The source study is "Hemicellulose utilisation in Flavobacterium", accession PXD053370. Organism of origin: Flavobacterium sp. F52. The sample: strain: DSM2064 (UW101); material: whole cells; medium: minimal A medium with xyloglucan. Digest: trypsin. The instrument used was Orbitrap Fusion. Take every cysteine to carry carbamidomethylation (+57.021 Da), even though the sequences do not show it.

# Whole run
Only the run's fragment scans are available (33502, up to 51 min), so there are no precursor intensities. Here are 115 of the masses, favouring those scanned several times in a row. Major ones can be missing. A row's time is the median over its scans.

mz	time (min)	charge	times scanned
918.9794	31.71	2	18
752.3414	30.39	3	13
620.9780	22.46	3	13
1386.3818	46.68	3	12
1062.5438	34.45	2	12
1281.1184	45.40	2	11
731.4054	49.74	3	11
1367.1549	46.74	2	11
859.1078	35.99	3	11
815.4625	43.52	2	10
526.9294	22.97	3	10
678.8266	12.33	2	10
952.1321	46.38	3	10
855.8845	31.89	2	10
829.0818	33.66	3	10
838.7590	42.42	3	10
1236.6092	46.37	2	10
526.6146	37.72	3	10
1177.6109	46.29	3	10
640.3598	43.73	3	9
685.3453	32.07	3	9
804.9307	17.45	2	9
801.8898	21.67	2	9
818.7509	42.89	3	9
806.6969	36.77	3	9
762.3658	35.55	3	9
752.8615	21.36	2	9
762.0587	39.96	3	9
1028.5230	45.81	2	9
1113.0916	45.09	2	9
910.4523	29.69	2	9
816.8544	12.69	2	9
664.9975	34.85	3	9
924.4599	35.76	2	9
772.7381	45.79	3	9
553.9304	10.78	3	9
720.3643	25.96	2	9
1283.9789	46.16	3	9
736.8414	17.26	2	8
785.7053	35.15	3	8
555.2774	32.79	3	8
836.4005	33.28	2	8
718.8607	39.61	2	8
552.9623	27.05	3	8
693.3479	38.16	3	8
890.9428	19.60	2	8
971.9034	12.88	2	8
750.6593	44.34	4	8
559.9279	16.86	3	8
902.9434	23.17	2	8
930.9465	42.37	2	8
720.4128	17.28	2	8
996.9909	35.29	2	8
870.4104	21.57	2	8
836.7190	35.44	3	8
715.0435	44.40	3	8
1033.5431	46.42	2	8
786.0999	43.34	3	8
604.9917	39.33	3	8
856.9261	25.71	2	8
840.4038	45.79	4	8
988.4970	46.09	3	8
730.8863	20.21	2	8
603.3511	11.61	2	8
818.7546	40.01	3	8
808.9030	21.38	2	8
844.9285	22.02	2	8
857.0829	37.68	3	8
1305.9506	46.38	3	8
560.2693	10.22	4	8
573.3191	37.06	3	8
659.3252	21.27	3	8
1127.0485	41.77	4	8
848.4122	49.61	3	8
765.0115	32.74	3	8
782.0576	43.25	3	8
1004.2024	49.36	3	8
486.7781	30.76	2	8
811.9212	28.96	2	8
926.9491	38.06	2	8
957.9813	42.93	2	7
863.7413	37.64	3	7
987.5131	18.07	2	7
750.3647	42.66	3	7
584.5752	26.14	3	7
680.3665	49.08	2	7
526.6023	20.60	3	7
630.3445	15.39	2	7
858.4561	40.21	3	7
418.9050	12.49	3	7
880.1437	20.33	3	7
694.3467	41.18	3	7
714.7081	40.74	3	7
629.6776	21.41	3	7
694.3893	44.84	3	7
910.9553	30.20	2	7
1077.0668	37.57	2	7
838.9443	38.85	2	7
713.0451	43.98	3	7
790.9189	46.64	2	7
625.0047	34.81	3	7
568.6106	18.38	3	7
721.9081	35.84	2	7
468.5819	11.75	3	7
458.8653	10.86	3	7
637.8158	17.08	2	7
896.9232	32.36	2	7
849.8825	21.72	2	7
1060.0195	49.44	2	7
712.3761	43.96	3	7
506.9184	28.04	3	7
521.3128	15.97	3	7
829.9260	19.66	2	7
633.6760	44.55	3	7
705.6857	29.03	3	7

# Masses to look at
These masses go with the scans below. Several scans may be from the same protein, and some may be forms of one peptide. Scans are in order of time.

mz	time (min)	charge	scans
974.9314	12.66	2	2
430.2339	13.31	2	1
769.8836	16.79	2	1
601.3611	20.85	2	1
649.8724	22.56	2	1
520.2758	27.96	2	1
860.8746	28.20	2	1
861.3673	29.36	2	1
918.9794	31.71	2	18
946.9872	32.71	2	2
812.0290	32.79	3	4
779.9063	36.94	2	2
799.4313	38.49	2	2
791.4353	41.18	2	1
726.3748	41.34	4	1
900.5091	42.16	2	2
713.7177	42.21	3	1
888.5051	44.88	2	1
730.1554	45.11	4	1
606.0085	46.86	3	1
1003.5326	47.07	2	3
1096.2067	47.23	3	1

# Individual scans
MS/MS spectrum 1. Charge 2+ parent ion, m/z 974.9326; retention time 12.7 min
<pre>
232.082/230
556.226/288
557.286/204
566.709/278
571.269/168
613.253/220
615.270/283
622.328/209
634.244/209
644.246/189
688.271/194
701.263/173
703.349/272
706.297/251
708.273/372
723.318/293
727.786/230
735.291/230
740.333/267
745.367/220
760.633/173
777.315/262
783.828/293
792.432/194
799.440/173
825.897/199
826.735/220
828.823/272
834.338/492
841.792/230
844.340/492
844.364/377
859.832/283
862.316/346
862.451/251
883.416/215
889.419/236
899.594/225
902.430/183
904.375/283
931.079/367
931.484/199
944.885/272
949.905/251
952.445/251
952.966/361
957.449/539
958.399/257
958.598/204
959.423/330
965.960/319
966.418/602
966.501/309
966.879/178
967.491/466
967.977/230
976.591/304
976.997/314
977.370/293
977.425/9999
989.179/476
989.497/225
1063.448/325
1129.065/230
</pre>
Putative IDs: {"IADADKEETAAGAGDEEEK": "60%"}
Explained peaks: 688.271 = y6-H2O, 706.297 = y6, 723.318 = y14-H2O²⁺, 777.315 = y7, 834.338 = y8, 958.399 = y10-H2O, 966.418 = prec-NH3²⁺

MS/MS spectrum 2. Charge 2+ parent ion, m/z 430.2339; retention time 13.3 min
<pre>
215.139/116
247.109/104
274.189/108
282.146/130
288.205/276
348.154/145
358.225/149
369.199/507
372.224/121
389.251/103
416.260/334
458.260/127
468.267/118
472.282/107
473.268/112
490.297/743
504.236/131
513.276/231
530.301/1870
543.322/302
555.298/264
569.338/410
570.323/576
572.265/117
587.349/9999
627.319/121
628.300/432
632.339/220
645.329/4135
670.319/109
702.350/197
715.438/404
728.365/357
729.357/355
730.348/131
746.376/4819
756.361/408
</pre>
Putative IDs: {"LTDNQLR": "99%"}
From: Outer membrane protein assembly factor BamA (bamA_2, A0AAC9CYD7, Flavobacterium anhuiense)
Explained peaks: 215.139 = b2, 288.205 = y2, 416.260 = y3, 513.276 = y4-NH3, 530.301 = y4, 572.265 = b5, 627.319 = y5-H2O, 628.300 = y5-NH3, 645.329 = y5, 728.365 = y6-H2O, 746.376 = y6

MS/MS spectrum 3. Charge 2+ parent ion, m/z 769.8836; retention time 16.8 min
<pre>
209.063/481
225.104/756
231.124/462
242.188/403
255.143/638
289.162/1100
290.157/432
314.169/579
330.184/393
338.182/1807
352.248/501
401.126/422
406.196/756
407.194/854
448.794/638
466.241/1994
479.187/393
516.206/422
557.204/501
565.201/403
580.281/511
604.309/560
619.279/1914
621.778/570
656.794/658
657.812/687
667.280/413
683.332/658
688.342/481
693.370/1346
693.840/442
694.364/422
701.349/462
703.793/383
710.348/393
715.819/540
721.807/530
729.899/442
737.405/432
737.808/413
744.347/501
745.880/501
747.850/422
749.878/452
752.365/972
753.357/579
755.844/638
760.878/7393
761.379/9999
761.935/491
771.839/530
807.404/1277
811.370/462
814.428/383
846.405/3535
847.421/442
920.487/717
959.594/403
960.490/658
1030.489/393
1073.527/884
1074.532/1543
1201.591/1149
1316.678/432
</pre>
Putative IDs: {"HSIQNLNISNENR": "99%"}
From: Methyltransferase domain-containing protein (SAMN02927916_0417, A0ABY0L7X5, Flavobacterium anhuiense)
Explained peaks: 289.162 = y2, 338.182 = b3, 466.241 = b4, 580.281 = b5, 619.279 = y5, 693.370 = b6, 701.349 = y12²⁺, 760.878 = prec-H2O²⁺, 761.379 = prec-NH3²⁺, 807.404 = b7, 846.405 = y7, 920.487 = b8, 1073.527 = y9, 1201.591 = y10

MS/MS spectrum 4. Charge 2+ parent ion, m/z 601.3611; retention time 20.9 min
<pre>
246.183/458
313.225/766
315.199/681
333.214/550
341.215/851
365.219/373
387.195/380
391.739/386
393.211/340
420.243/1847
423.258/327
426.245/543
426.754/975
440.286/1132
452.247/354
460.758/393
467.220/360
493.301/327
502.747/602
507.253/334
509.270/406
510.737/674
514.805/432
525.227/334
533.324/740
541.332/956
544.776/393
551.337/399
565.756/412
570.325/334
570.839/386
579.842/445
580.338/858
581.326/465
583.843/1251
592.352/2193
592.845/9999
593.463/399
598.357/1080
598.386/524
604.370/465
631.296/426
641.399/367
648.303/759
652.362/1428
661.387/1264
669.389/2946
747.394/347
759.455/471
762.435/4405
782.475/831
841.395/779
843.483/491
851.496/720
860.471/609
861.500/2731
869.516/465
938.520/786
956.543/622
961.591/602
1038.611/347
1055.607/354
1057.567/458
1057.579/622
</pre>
Putative IDs: {"(+26.02)-KSVVTGAISSVK": "70%"}
From: TonB-dependent receptor (NU08_3725, A0A444VU49, Flavobacterium anhuiense), if the peptide is right
Explained peaks: 246.183 = y2, 313.225 = a3, 315.199 = y3-H2O, 333.214 = y3, 341.215 = b3, 391.739 = b8²⁺, 420.243 = y4, 423.258 = b4-NH3, 426.245 = b9-H2O²⁺, 440.286 = b4, 533.324 = y5, 541.332 = b5, 580.338 = b6-H2O, 581.326 = b6-NH3, 592.352 = prec-H2O²⁺, 592.845 = prec-NH3²⁺, 598.357 = b6, 604.370 = y6, 641.399 = a7, 652.362 = b7-NH3, 661.387 = y7, 669.389 = b7, 762.435 = y8, 782.475 = b8, 843.483 = y9-H2O, 851.496 = b9-H2O, 861.500 = y9, 869.516 = b9, 938.520 = b10-H2O, 956.543 = b10, 1055.607 = b11

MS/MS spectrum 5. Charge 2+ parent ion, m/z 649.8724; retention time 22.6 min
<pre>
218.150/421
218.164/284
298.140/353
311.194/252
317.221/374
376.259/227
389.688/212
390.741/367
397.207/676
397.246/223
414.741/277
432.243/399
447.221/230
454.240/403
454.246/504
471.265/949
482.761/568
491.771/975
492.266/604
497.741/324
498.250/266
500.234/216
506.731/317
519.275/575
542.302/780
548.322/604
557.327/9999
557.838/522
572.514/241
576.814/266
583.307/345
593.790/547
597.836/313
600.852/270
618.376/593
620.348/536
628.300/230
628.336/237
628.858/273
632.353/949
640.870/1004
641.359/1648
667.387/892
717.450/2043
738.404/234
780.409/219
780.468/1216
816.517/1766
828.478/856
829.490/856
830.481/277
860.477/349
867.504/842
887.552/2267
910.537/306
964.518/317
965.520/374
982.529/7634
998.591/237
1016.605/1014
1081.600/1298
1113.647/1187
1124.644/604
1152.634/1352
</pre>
Putative IDs: {"NSLRPVLSDVAK": "99%"}
From: Swarming motility protein SwrC (swrC, A0AAC9D296, Flavobacterium anhuiense)
Explained peaks: 218.150 = y2, 298.140 = b3-NH3, 317.221 = y3, 390.741 = b7²⁺, 397.246 = internal PVLS, 414.741 = y8²⁺, 432.243 = y4, 454.240 = b4-NH3, 471.265 = b4, 482.761 = b9-H2O²⁺, 491.771 = b9²⁺, 519.275 = y5, 576.814 = b11²⁺, 632.353 = y6, 640.870 = prec-H2O²⁺, 641.359 = prec-NH3²⁺, 667.387 = b6, 780.468 = b7, 828.478 = y8, 867.504 = b8, 964.518 = b9-H2O, 965.520 = b9-NH3, 982.529 = b9, 1081.600 = b10, 1124.644 = a11, 1152.634 = b11

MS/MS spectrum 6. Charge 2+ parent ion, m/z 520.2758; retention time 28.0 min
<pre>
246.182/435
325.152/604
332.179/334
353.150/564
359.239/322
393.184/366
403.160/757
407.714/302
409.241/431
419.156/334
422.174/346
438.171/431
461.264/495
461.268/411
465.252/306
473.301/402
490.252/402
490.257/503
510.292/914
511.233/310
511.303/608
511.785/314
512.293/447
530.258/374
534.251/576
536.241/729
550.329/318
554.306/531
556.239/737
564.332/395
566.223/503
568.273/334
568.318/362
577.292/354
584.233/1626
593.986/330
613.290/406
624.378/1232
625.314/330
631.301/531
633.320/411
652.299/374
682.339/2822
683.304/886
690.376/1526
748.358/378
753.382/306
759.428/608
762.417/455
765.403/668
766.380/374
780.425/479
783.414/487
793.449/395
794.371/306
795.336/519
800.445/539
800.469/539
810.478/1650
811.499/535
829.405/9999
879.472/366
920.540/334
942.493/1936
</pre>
Putative IDs: {"PIFGDTYVK": "99%"}
Explained peaks: 246.182 = y2, 409.241 = y3, 510.292 = y4, 530.258 = b5, 613.290 = b6-H2O, 625.314 = y5, 631.301 = b6, 682.339 = y6, 794.371 = b7, 829.405 = y7, 942.493 = y8

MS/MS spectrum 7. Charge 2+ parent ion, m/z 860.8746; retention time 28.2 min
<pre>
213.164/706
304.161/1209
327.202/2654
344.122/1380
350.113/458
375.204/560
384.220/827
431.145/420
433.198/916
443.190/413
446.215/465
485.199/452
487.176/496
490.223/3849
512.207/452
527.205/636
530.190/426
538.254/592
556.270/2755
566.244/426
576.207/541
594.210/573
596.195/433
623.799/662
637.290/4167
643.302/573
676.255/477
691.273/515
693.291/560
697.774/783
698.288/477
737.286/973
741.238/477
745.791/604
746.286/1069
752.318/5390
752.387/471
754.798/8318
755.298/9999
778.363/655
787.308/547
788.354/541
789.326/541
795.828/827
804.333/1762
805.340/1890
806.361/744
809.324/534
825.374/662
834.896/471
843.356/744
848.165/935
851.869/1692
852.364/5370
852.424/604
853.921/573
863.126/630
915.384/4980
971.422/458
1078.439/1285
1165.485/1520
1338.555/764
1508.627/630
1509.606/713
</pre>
Putative IDs: {"IVNGGDSYYDFGEER": "99%"}
Explained peaks: 304.161 = y2, 327.202 = b3, 384.220 = b4, 433.198 = y3, 490.223 = y4, 538.254 = b6-H2O, 556.270 = b6, 637.290 = y5, 643.302 = b7, 697.774 = y12²⁺, 745.791 = y13-H2O²⁺, 746.286 = y13-NH3²⁺, 752.318 = y6, 754.798 = y13²⁺, 755.298 = y13²⁺ 13C, 788.354 = b8-H2O, 795.828 = y14-NH3²⁺, 804.333 = y14²⁺, 806.361 = b8, 851.869 = prec-H2O²⁺, 852.364 = prec-NH3²⁺, 915.384 = y7, 1078.439 = y8, 1165.485 = y9

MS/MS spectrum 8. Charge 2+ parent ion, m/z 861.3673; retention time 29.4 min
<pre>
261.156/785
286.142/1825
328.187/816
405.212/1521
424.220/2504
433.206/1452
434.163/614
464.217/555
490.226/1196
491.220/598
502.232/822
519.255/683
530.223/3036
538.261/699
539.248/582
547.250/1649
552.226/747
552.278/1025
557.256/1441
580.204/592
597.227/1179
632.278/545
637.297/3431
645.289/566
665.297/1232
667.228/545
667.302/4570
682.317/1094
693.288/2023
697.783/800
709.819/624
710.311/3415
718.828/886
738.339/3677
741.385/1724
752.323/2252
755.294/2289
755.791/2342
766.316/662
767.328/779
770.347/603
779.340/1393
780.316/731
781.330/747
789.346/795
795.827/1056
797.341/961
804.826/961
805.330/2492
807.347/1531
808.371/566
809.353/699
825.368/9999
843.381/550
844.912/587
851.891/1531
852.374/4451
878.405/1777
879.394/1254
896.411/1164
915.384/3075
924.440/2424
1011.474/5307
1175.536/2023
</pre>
Relative to scan 7, this peptide measures about 0.99 Da heavier. The peaks in common include that scan's y3, y4, y5, y6, y7 and y12²⁺. Moved by the same mass, divided by the ion's charge: that scan's b3 to 328.187, b6 to 557.256, b8 to 807.347, y13²⁺ to 755.294, y14²⁺ to 804.826.
Putative IDs: {"IVN(+0.98)GGDSYYDFGEER": "98%"}
Explained peaks: 328.187 = b3, 424.220 = b5-H2O, 433.206 = y3, 490.226 = y4, 539.248 = b6-H2O, 557.256 = b6, 637.297 = y5, 697.783 = y12²⁺, 752.323 = y6, 755.294 = y13²⁺, 755.791 = y13²⁺ 13C, 789.346 = b8-H2O, 795.827 = y14-H2O²⁺, 804.826 = y14²⁺, 807.347 = b8, 852.374 = prec-H2O²⁺, 915.384 = y7

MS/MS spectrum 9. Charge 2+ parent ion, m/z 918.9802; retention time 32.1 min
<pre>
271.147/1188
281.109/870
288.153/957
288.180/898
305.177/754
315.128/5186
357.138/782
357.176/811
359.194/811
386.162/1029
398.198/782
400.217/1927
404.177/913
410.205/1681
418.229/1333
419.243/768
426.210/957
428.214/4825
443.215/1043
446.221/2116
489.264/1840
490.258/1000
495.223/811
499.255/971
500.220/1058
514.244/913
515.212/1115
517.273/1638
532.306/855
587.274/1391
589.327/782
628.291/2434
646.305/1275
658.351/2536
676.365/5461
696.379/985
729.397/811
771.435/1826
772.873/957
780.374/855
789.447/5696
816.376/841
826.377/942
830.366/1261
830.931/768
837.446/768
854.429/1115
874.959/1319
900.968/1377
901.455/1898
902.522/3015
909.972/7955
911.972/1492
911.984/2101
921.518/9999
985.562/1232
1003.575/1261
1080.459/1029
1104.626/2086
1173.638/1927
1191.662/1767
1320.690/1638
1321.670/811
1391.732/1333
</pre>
Putative IDs: {"ASSSIAESTTLLSGGVAGTK": "99%"}
Explained peaks: 288.153 = y3-NH3, 305.177 = y3, 315.128 = b4-H2O, 359.194 = y4-NH3, 418.229 = a5, 428.214 = b5-H2O, 446.221 = b5, 499.255 = b6-H2O, 532.306 = y6, 589.327 = y7, 628.291 = b7-H2O, 646.305 = b7, 658.351 = y8-H2O, 676.365 = y8, 696.379 = y15²⁺, 771.435 = y9-H2O, 789.447 = y9, 816.376 = b9-H2O, 830.931 = y18-H2O²⁺, 874.959 = y19-NH3²⁺, 902.522 = y10, 909.972 = prec-H2O²⁺, 985.562 = y11-H2O, 1003.575 = y11, 1104.626 = y12, 1173.638 = y13-H2O, 1191.662 = y13, 1320.690 = y14, 1391.732 = y15

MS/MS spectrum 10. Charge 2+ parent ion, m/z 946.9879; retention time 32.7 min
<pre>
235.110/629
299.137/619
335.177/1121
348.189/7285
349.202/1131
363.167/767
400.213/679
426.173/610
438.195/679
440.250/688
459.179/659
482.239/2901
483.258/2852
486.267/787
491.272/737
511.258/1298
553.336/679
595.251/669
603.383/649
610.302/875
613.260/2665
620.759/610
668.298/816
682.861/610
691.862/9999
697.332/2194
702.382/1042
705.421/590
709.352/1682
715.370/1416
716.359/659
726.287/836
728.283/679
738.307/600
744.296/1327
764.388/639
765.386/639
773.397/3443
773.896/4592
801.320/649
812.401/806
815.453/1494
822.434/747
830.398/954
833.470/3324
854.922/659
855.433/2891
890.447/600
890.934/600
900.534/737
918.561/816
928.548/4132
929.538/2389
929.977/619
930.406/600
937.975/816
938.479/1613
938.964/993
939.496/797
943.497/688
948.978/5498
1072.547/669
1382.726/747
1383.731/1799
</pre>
Putative IDs: {"LAYYPTLQLDASATHTK": "99%"}
Explained peaks: 348.189 = b3, 440.250 = internal PTLQ, 483.258 = a4, 486.267 = y4, 511.258 = b4, 553.336 = internal PTLQL, 682.861 = y13-H2O²⁺, 691.862 = y13²⁺, 709.352 = b6, 715.370 = y7, 764.388 = y14-H2O²⁺, 773.397 = y14²⁺, 773.896 = y14²⁺ 13C, 812.401 = y8-H2O, 822.434 = b7, 830.398 = y8, 854.922 = y15²⁺, 890.447 = y16²⁺, 937.975 = prec-H2O²⁺, 938.479 = prec-NH3²⁺, 943.497 = y9, 1382.726 = y13

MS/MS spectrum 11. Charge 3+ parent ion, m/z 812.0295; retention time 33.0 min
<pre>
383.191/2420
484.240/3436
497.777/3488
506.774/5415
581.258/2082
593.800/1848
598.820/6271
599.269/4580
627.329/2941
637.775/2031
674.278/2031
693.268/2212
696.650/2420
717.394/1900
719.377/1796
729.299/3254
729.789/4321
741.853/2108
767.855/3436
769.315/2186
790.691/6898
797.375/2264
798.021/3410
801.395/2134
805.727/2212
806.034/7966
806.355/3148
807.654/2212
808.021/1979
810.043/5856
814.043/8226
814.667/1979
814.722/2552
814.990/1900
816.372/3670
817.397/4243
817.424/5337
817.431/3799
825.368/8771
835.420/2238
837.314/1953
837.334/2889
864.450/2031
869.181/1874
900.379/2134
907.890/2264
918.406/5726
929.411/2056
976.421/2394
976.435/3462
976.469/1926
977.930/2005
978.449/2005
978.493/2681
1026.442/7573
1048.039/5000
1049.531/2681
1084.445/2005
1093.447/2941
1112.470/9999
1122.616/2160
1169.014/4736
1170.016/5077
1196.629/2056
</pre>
Putative IDs: unknown

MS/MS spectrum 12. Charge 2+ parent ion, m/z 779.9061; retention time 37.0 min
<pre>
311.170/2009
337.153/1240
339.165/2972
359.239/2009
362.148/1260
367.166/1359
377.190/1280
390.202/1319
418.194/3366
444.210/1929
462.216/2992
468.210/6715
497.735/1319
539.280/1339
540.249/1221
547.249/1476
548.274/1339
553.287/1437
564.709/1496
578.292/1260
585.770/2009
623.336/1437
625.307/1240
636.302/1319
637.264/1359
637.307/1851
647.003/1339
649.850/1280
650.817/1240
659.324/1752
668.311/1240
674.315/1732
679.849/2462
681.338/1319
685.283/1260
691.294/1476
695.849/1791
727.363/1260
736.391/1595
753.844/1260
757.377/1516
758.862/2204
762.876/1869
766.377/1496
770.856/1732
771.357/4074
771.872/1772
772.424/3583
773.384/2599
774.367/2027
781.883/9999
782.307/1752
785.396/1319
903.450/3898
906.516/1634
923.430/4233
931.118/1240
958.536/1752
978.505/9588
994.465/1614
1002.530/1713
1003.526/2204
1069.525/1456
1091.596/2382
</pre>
Putative IDs: {"SINELVHITFEEK": "90%"}
Explained peaks: 444.210 = b4, 539.280 = b5-H2O, 679.849 = y11²⁺, 736.391 = y12²⁺, 903.450 = y7, 906.516 = b8, 1002.530 = y8

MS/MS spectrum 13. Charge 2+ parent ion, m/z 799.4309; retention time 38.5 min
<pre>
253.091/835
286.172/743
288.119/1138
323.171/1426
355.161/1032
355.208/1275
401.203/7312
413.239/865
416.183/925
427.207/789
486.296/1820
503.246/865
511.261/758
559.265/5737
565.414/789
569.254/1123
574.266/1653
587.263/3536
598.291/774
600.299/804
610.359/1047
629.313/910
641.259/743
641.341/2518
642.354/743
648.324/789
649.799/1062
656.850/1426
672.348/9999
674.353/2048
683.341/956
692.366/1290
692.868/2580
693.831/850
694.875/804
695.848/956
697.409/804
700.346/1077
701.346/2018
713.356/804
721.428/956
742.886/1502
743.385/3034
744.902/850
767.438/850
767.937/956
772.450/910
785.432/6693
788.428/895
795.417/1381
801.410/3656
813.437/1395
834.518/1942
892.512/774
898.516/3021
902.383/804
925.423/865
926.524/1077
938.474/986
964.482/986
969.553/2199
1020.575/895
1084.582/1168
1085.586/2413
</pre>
Putative IDs: {"ITADIDAIILGM(+15.99)HAK": "99%"}
From: UDP-N-acetylmuramate:L-alanyl-gamma-D-glutamyl-meso-diaminopimelate ligase (mpl, A0AAC9D2H4, Flavobacterium anhuiense)
Explained peaks: 286.172 = b3, 288.119 = internal TAD, 355.208 = y3, 401.203 = b4, 413.239 = internal IDAI, 559.265 = y5, 629.313 = b6, 656.850 = y12²⁺, 672.348 = y6, 692.366 = y13²⁺, 700.346 = b7, 742.886 = y14²⁺, 767.438 = prec-CH4SO²⁺, 767.937 = prec-CH4SO²⁺ 13C, 785.432 = y7, 795.417 = b8-H2O, 813.437 = b8, 834.518 = y8-CH4SO, 898.516 = y8, 926.524 = b9, 969.553 = y9, 1020.575 = y10-CH4SO, 1084.582 = y10

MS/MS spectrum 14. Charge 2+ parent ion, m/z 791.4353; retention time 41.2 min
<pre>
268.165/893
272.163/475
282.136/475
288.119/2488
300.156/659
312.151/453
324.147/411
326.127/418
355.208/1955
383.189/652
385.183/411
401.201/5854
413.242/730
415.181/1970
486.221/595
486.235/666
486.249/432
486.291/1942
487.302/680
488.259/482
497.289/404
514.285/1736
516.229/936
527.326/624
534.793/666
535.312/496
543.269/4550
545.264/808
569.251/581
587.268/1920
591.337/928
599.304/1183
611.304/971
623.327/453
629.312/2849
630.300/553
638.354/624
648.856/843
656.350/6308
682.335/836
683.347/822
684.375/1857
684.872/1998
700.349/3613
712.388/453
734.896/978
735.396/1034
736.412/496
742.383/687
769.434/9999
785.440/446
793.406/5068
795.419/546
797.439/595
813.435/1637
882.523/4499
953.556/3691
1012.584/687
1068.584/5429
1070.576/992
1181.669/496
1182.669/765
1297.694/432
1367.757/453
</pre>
Against scan 13, this peptide measures about 15.99 Da lighter. Recurring here: that scan's b4, b6, b7, b8 and y3. Moved by the same mass: that scan's y5 to 543.269, y6 to 656.350, y7 to 769.434, y8 to 882.523, y9 to 953.556.
Putative IDs: {"ITADIDAIILGMHAK": "99%"}
From: UDP-N-acetylmuramate:L-alanyl-gamma-D-glutamyl-meso-diaminopimelate ligase (mpl, A0AAC9D2H4, Flavobacterium anhuiense)
Explained peaks: 268.165 = b3-H2O, 288.119 = internal TAD, 300.156 = internal ADI, 326.127 = internal GMH, 355.208 = y3, 383.189 = b4-H2O, 401.201 = b4, 413.242 = internal IDAI, 415.181 = internal ADID, 486.249 = y4, 486.291 = a5, 514.285 = b5, 534.793 = y10²⁺, 543.269 = y5, 591.337 = y11²⁺, 611.304 = b6-H2O, 629.312 = b6, 648.856 = y12²⁺, 656.350 = y6, 682.335 = b7-H2O, 684.375 = y13²⁺, 684.872 = y13²⁺ 13C, 700.349 = b7, 734.896 = y14²⁺, 735.396 = y14²⁺ 13C, 769.434 = y7, 785.440 = a8, 795.419 = b8-H2O, 813.435 = b8, 882.523 = y8, 953.556 = y9, 1068.584 = y10, 1181.669 = y11

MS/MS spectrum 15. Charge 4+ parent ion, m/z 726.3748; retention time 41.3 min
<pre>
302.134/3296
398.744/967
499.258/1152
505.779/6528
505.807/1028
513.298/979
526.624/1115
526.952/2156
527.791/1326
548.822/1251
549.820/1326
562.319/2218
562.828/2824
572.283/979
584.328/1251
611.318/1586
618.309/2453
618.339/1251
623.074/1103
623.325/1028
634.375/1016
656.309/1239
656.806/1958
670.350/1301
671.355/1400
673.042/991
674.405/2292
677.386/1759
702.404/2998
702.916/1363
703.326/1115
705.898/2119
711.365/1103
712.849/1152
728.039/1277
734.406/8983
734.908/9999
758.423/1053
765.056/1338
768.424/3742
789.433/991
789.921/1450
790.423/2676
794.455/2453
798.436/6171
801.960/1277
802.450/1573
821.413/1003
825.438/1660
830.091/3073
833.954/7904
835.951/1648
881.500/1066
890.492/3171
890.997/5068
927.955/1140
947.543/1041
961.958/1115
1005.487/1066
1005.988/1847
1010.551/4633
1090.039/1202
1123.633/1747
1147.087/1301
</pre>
Putative IDs: {"SDVLPVLGIGGYAVHIPFHTTWEHEK": "60%"}
From: Hydrolase of the HAD superfamily (SAMN02927916_1025, A0ABY0LCF0, Flavobacterium anhuiense), if the peptide is right
Explained peaks: 302.134 = b3, 656.309 = y10²⁺, 656.806 = y10²⁺ 13C, 712.849 = y11²⁺, 830.091 = y22³⁺, 1090.039 = y19²⁺

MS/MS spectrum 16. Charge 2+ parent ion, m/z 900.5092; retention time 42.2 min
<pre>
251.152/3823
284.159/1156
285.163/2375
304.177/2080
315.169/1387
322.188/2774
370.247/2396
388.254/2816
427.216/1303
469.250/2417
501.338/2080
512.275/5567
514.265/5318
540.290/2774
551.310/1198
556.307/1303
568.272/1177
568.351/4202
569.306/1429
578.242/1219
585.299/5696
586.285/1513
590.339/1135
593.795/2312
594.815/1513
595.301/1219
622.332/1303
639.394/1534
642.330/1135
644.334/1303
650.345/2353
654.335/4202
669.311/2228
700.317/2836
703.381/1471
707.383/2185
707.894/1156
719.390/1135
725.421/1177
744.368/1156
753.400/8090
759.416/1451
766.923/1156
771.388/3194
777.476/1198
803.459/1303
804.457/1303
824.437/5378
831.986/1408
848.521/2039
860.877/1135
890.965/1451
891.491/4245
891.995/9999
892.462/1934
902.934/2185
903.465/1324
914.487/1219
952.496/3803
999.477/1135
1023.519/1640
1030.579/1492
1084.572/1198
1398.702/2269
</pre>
Putative IDs: {"HLAFANVAQAYLLQLK": "99%"}
Explained peaks: 251.152 = b2, 304.177 = b3-H2O, 322.188 = b3, 388.254 = y3, 469.250 = b4, 501.338 = y4, 512.275 = b10²⁺, 540.290 = b5, 593.795 = b11²⁺, 650.345 = b12²⁺, 654.335 = b6, 753.400 = b7, 766.923 = y14-NH3²⁺, 777.476 = y6, 824.437 = b8, 831.986 = y15²⁺, 848.521 = y7, 891.491 = prec-H2O²⁺, 891.995 = prec-NH3²⁺, 952.496 = b9, 1023.519 = b10, 1030.579 = y9-NH3

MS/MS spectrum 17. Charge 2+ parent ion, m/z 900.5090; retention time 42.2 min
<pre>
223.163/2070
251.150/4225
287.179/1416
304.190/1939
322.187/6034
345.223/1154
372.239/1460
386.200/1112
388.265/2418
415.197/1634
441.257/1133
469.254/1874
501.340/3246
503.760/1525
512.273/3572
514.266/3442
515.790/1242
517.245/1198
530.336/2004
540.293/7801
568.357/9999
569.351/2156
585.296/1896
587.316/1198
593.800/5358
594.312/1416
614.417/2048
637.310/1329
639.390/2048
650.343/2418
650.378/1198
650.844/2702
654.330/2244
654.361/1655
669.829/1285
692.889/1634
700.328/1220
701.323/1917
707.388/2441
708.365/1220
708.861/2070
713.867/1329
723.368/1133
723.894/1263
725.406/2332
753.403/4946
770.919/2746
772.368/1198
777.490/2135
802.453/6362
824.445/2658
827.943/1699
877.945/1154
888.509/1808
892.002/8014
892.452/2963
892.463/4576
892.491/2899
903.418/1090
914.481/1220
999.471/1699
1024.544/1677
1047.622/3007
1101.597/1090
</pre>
The same precursor as scan 16 and at about the same time. Shared peaks include that scan's b6, b7, b8, b10²⁺, b11²⁺, b12²⁺, y4 and y6.
Putative IDs: {"HLAFANVAQAYLLQLK": "99%"}
Explained peaks: 251.150 = b2, 322.187 = b3, 469.254 = b4, 501.340 = y4, 503.760 = b10-NH3²⁺, 512.273 = b10²⁺, 515.790 = y9-NH3²⁺, 540.293 = b5, 585.296 = b11-NH3²⁺, 593.800 = b11²⁺, 614.417 = y5, 637.310 = b6-NH3, 650.343 = b12²⁺, 650.844 = b12²⁺ 13C, 654.330 = b6, 725.406 = a7, 753.403 = b7, 770.919 = b14²⁺, 777.490 = y6, 824.445 = b8, 892.002 = prec-NH3²⁺, 1047.622 = y9

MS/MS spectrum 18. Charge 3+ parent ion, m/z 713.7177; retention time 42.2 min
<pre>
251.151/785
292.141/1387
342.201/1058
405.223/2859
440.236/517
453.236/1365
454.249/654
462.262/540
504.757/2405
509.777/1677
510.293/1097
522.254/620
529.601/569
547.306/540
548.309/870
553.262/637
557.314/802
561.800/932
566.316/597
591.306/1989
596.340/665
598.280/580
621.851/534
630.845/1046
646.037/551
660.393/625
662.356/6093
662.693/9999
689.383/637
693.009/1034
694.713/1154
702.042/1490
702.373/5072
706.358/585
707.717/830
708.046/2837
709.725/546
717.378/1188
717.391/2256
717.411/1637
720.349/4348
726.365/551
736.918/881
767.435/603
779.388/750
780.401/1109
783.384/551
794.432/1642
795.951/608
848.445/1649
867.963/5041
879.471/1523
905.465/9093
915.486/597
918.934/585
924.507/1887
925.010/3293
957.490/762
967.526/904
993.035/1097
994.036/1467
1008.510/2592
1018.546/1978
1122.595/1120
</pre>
Putative IDs: {"GPHLFDIVEIIGKEETVSR": "99%"}
Explained peaks: 251.151 = internal HL, 292.141 = b3, 342.201 = internal IVE, 405.223 = b4, 440.236 = b8²⁺, 453.236 = y8²⁺, 462.262 = y4, 504.757 = b9²⁺, 509.777 = y9²⁺, 557.314 = y10-H2O²⁺, 566.316 = y10²⁺, 591.306 = y5, 630.845 = y11²⁺, 662.356 = y17³⁺, 662.693 = y17³⁺ 13C, 694.713 = y18³⁺, 707.717 = prec-H2O³⁺, 708.046 = prec-NH3³⁺, 720.349 = y6, 736.918 = y13²⁺, 780.401 = b7, 794.432 = y14²⁺, 848.445 = y7, 867.963 = y15²⁺, 879.471 = b8, 905.465 = y8, 924.507 = y16²⁺, 925.010 = y16²⁺ 13C, 993.035 = y17²⁺, 1008.510 = b9, 1018.546 = y9

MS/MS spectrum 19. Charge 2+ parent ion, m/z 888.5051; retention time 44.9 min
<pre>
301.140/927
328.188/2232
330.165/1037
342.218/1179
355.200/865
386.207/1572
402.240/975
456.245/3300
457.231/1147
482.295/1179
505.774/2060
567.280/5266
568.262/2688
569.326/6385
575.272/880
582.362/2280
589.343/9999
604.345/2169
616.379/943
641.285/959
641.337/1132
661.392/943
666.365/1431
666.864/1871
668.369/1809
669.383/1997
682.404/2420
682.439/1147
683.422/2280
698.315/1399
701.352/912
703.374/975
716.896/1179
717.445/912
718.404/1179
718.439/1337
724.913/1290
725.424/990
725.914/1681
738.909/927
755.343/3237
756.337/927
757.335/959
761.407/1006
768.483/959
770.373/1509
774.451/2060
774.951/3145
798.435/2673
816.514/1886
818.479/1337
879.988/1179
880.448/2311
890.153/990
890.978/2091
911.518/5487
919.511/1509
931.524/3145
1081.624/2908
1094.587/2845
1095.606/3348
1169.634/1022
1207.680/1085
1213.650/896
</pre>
Putative IDs: {"DLVQLLYDVKPGFLR": "99%"}
From: non-reducing end alpha-L-arabinofuranosidase (NU08_3555, A0A444VVK2, Flavobacterium anhuiense)
Explained peaks: 328.188 = b3, 456.245 = b4, 569.326 = b5, 589.343 = y5, 604.345 = y10²⁺, 682.404 = b6, 717.445 = y6, 724.913 = y12²⁺, 774.451 = y13²⁺, 774.951 = y13²⁺ 13C, 816.514 = y7, 879.988 = prec-NH3²⁺, 931.524 = y8, 1094.587 = y9, 1169.634 = b10-H2O, 1207.680 = y10

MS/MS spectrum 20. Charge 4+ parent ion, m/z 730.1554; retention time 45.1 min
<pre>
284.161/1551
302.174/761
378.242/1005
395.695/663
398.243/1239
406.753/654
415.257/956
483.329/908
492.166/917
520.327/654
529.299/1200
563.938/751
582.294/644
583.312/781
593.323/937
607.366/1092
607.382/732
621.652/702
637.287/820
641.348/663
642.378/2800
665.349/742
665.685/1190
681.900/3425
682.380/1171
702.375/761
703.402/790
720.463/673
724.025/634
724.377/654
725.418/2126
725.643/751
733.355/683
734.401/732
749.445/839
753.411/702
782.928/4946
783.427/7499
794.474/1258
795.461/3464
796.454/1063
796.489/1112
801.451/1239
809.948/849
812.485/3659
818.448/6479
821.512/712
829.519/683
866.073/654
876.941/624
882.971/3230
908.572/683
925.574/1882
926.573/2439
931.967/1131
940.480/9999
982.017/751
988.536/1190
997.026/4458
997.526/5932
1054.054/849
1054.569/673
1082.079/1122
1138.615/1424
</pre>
Putative IDs: {"STLLNILGILDEADSGSYILDKTPIKK": "99%"}
From: ABC transporter-like protein (NU08_4024, A0A444VTI0, Flavobacterium anhuiense)
Explained peaks: 284.161 = b3-H2O, 302.174 = b3, 406.753 = y7-NH3²⁺, 415.257 = b4, 529.299 = b5, 642.378 = b6, 681.900 = y12²⁺, 725.418 = y13²⁺, 725.643 = prec-H2O⁴⁺, 782.928 = y14²⁺, 783.427 = y14²⁺ 13C, 794.474 = b8-H2O, 795.461 = b8-NH3, 809.948 = y15-NH3²⁺, 812.485 = b8, 818.448 = y15²⁺, 829.519 = y7, 882.971 = y16²⁺, 925.574 = b9, 931.967 = y17-NH3²⁺, 940.480 = y17²⁺, 997.026 = y18²⁺, 997.526 = y18²⁺ 13C, 1082.079 = y20²⁺, 1138.615 = y21²⁺

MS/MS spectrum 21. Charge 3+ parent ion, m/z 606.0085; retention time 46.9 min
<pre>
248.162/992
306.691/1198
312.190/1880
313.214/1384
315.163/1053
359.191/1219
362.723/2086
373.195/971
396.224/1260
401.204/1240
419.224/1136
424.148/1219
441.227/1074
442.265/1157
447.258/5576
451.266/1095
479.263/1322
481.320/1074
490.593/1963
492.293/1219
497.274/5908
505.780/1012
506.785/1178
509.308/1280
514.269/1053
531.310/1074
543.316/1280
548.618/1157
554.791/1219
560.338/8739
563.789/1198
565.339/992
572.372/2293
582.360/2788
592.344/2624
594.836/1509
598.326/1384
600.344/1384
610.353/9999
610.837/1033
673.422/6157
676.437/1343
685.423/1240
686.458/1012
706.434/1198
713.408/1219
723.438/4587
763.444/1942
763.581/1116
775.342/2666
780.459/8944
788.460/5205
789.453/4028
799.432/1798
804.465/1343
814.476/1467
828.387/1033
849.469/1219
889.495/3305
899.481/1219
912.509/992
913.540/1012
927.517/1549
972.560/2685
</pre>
Putative IDs: {"TPLNAIIGFTDLLAQTK": "99%"}
From: Sensory/regulatory protein RpfC (luxQ, A0AAC9GK09, Flavobacterium anhuiense)
Explained peaks: 248.162 = y2, 312.190 = b3, 359.191 = y3-NH3, 396.224 = internal PLNA, 419.224 = internal IGFT, 447.258 = y4, 479.263 = b5-H2O, 497.274 = b5, 509.308 = internal PLNAI, 543.316 = y5-NH3, 560.338 = y5, 582.360 = a6, 592.344 = b6-H2O, 594.836 = y11-H2O²⁺, 610.353 = b6, 673.422 = y6, 723.438 = b7, 780.459 = b8, 849.469 = y16-NH3²⁺, 889.495 = y8, 927.517 = b9

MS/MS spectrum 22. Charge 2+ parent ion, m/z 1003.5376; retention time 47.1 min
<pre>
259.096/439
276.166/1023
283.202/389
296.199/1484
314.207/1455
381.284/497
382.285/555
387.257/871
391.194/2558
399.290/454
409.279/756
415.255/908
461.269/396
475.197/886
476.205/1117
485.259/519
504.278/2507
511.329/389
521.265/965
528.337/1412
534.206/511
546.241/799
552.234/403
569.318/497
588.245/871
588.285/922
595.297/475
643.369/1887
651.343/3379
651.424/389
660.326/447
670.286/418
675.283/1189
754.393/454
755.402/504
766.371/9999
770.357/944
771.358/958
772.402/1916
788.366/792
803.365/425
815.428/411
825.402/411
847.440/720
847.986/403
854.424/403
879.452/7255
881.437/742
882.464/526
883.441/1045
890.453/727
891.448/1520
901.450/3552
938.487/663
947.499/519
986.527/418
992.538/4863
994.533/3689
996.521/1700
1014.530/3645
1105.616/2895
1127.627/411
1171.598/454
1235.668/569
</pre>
Putative IDs: {"LISLTDEELLIDFLDTR": "99%"}
Explained peaks: 276.166 = y2, 296.199 = b3-H2O, 314.207 = b3, 391.194 = y3, 409.279 = b4-H2O, 415.255 = internal ISLT, 485.259 = internal EELL, 504.278 = y4, 528.337 = b5, 643.369 = b6, 651.343 = y5, 754.393 = b7-H2O, 766.371 = y6, 772.402 = b7, 879.452 = y7, 881.437 = y15-H2O²⁺, 883.441 = b8-H2O, 890.453 = y15²⁺, 901.450 = b8, 938.487 = y16-NH3²⁺, 992.538 = y8, 994.533 = prec-H2O²⁺, 996.521 = b9-H2O, 1014.530 = b9, 1105.616 = y9, 1127.627 = b10

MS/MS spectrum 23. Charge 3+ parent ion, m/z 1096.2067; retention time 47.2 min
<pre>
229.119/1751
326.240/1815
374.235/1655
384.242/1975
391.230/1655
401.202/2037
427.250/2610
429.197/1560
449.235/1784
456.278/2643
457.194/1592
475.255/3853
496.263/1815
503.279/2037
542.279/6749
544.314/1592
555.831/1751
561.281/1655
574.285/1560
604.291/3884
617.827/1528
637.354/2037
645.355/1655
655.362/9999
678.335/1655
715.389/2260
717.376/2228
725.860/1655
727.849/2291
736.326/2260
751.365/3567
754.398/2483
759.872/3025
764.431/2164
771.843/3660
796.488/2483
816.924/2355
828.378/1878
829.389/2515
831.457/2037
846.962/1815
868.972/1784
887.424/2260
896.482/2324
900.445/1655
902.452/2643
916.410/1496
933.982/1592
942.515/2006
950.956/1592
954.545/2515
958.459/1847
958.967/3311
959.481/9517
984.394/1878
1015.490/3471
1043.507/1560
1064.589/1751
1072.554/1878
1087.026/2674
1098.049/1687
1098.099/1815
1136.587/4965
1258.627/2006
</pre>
Putative IDs: {"EAVELLMNDPETEAIIM(+15.99)IGEIGGQLEADAAK": "90%"}
Explained peaks: 229.119 = y5-H2O²⁺, 401.202 = a4, 429.197 = b4, 457.194 = internal PETE, 475.255 = y5, 542.279 = b5, 604.291 = y6, 637.354 = b6-H2O, 655.362 = b6, 717.376 = y7, 751.365 = y15-NH3²⁺, 759.872 = y15²⁺, 900.445 = b8, 902.452 = y9, 959.481 = y10, 1015.490 = b9, 1072.554 = y11, 1136.587 = y22²⁺, 1258.627 = y13

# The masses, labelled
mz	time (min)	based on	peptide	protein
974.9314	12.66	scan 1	IADADKEETAAGAGDEEEK (uncertain)	-
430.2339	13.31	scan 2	LTDNQLR	Outer membrane protein assembly factor BamA (A0AAC9CYD7)
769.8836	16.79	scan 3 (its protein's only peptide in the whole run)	HSIQNLNISNENR	Methyltransferase domain-containing protein (A0ABY0L7X5) (rests on one peptide)
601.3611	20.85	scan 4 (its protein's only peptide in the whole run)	(+26.02)-KSVVTGAISSVK (uncertain)	TonB-dependent receptor (A0A444VU49), if the peptide is right (rests on one peptide)
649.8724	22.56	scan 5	NSLRPVLSDVAK	swrC
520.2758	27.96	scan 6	PIFGDTYVK	-
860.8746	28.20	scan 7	IVNGGDSYYDFGEER	-
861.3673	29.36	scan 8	IVN(+0.98)GGDSYYDFGEER	-
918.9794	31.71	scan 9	ASSSIAESTTLLSGGVAGTK	-
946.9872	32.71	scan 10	LAYYPTLQLDASATHTK	-
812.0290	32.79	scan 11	unassigned	-
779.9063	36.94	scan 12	SINELVHITFEEK	-
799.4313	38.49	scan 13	ITADIDAIILGM(+15.99)HAK	mpl
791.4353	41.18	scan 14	ITADIDAIILGMHAK	mpl
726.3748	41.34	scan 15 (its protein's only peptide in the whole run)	SDVLPVLGIGGYAVHIPFHTTWEHEK (uncertain)	Hydrolase of the HAD superfamily (A0ABY0LCF0), if the peptide is right (rests on one peptide)
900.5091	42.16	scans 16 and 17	HLAFANVAQAYLLQLK	-
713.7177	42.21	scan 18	GPHLFDIVEIIGKEETVSR	-
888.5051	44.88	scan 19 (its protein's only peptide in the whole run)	DLVQLLYDVKPGFLR	non-reducing end alpha-L-arabinofuranosidase (A0A444VVK2) (rests on one peptide)
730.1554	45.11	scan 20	STLLNILGILDEADSGSYILDKTPIKK	ABC transporter-like protein (A0A444VTI0)
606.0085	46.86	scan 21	TPLNAIIGFTDLLAQTK	luxQ
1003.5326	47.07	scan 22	LISLTDEELLIDFLDTR	-
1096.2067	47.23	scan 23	EAVELLMNDPETEAIIM(+15.99)IGEIGGQLEADAAK	-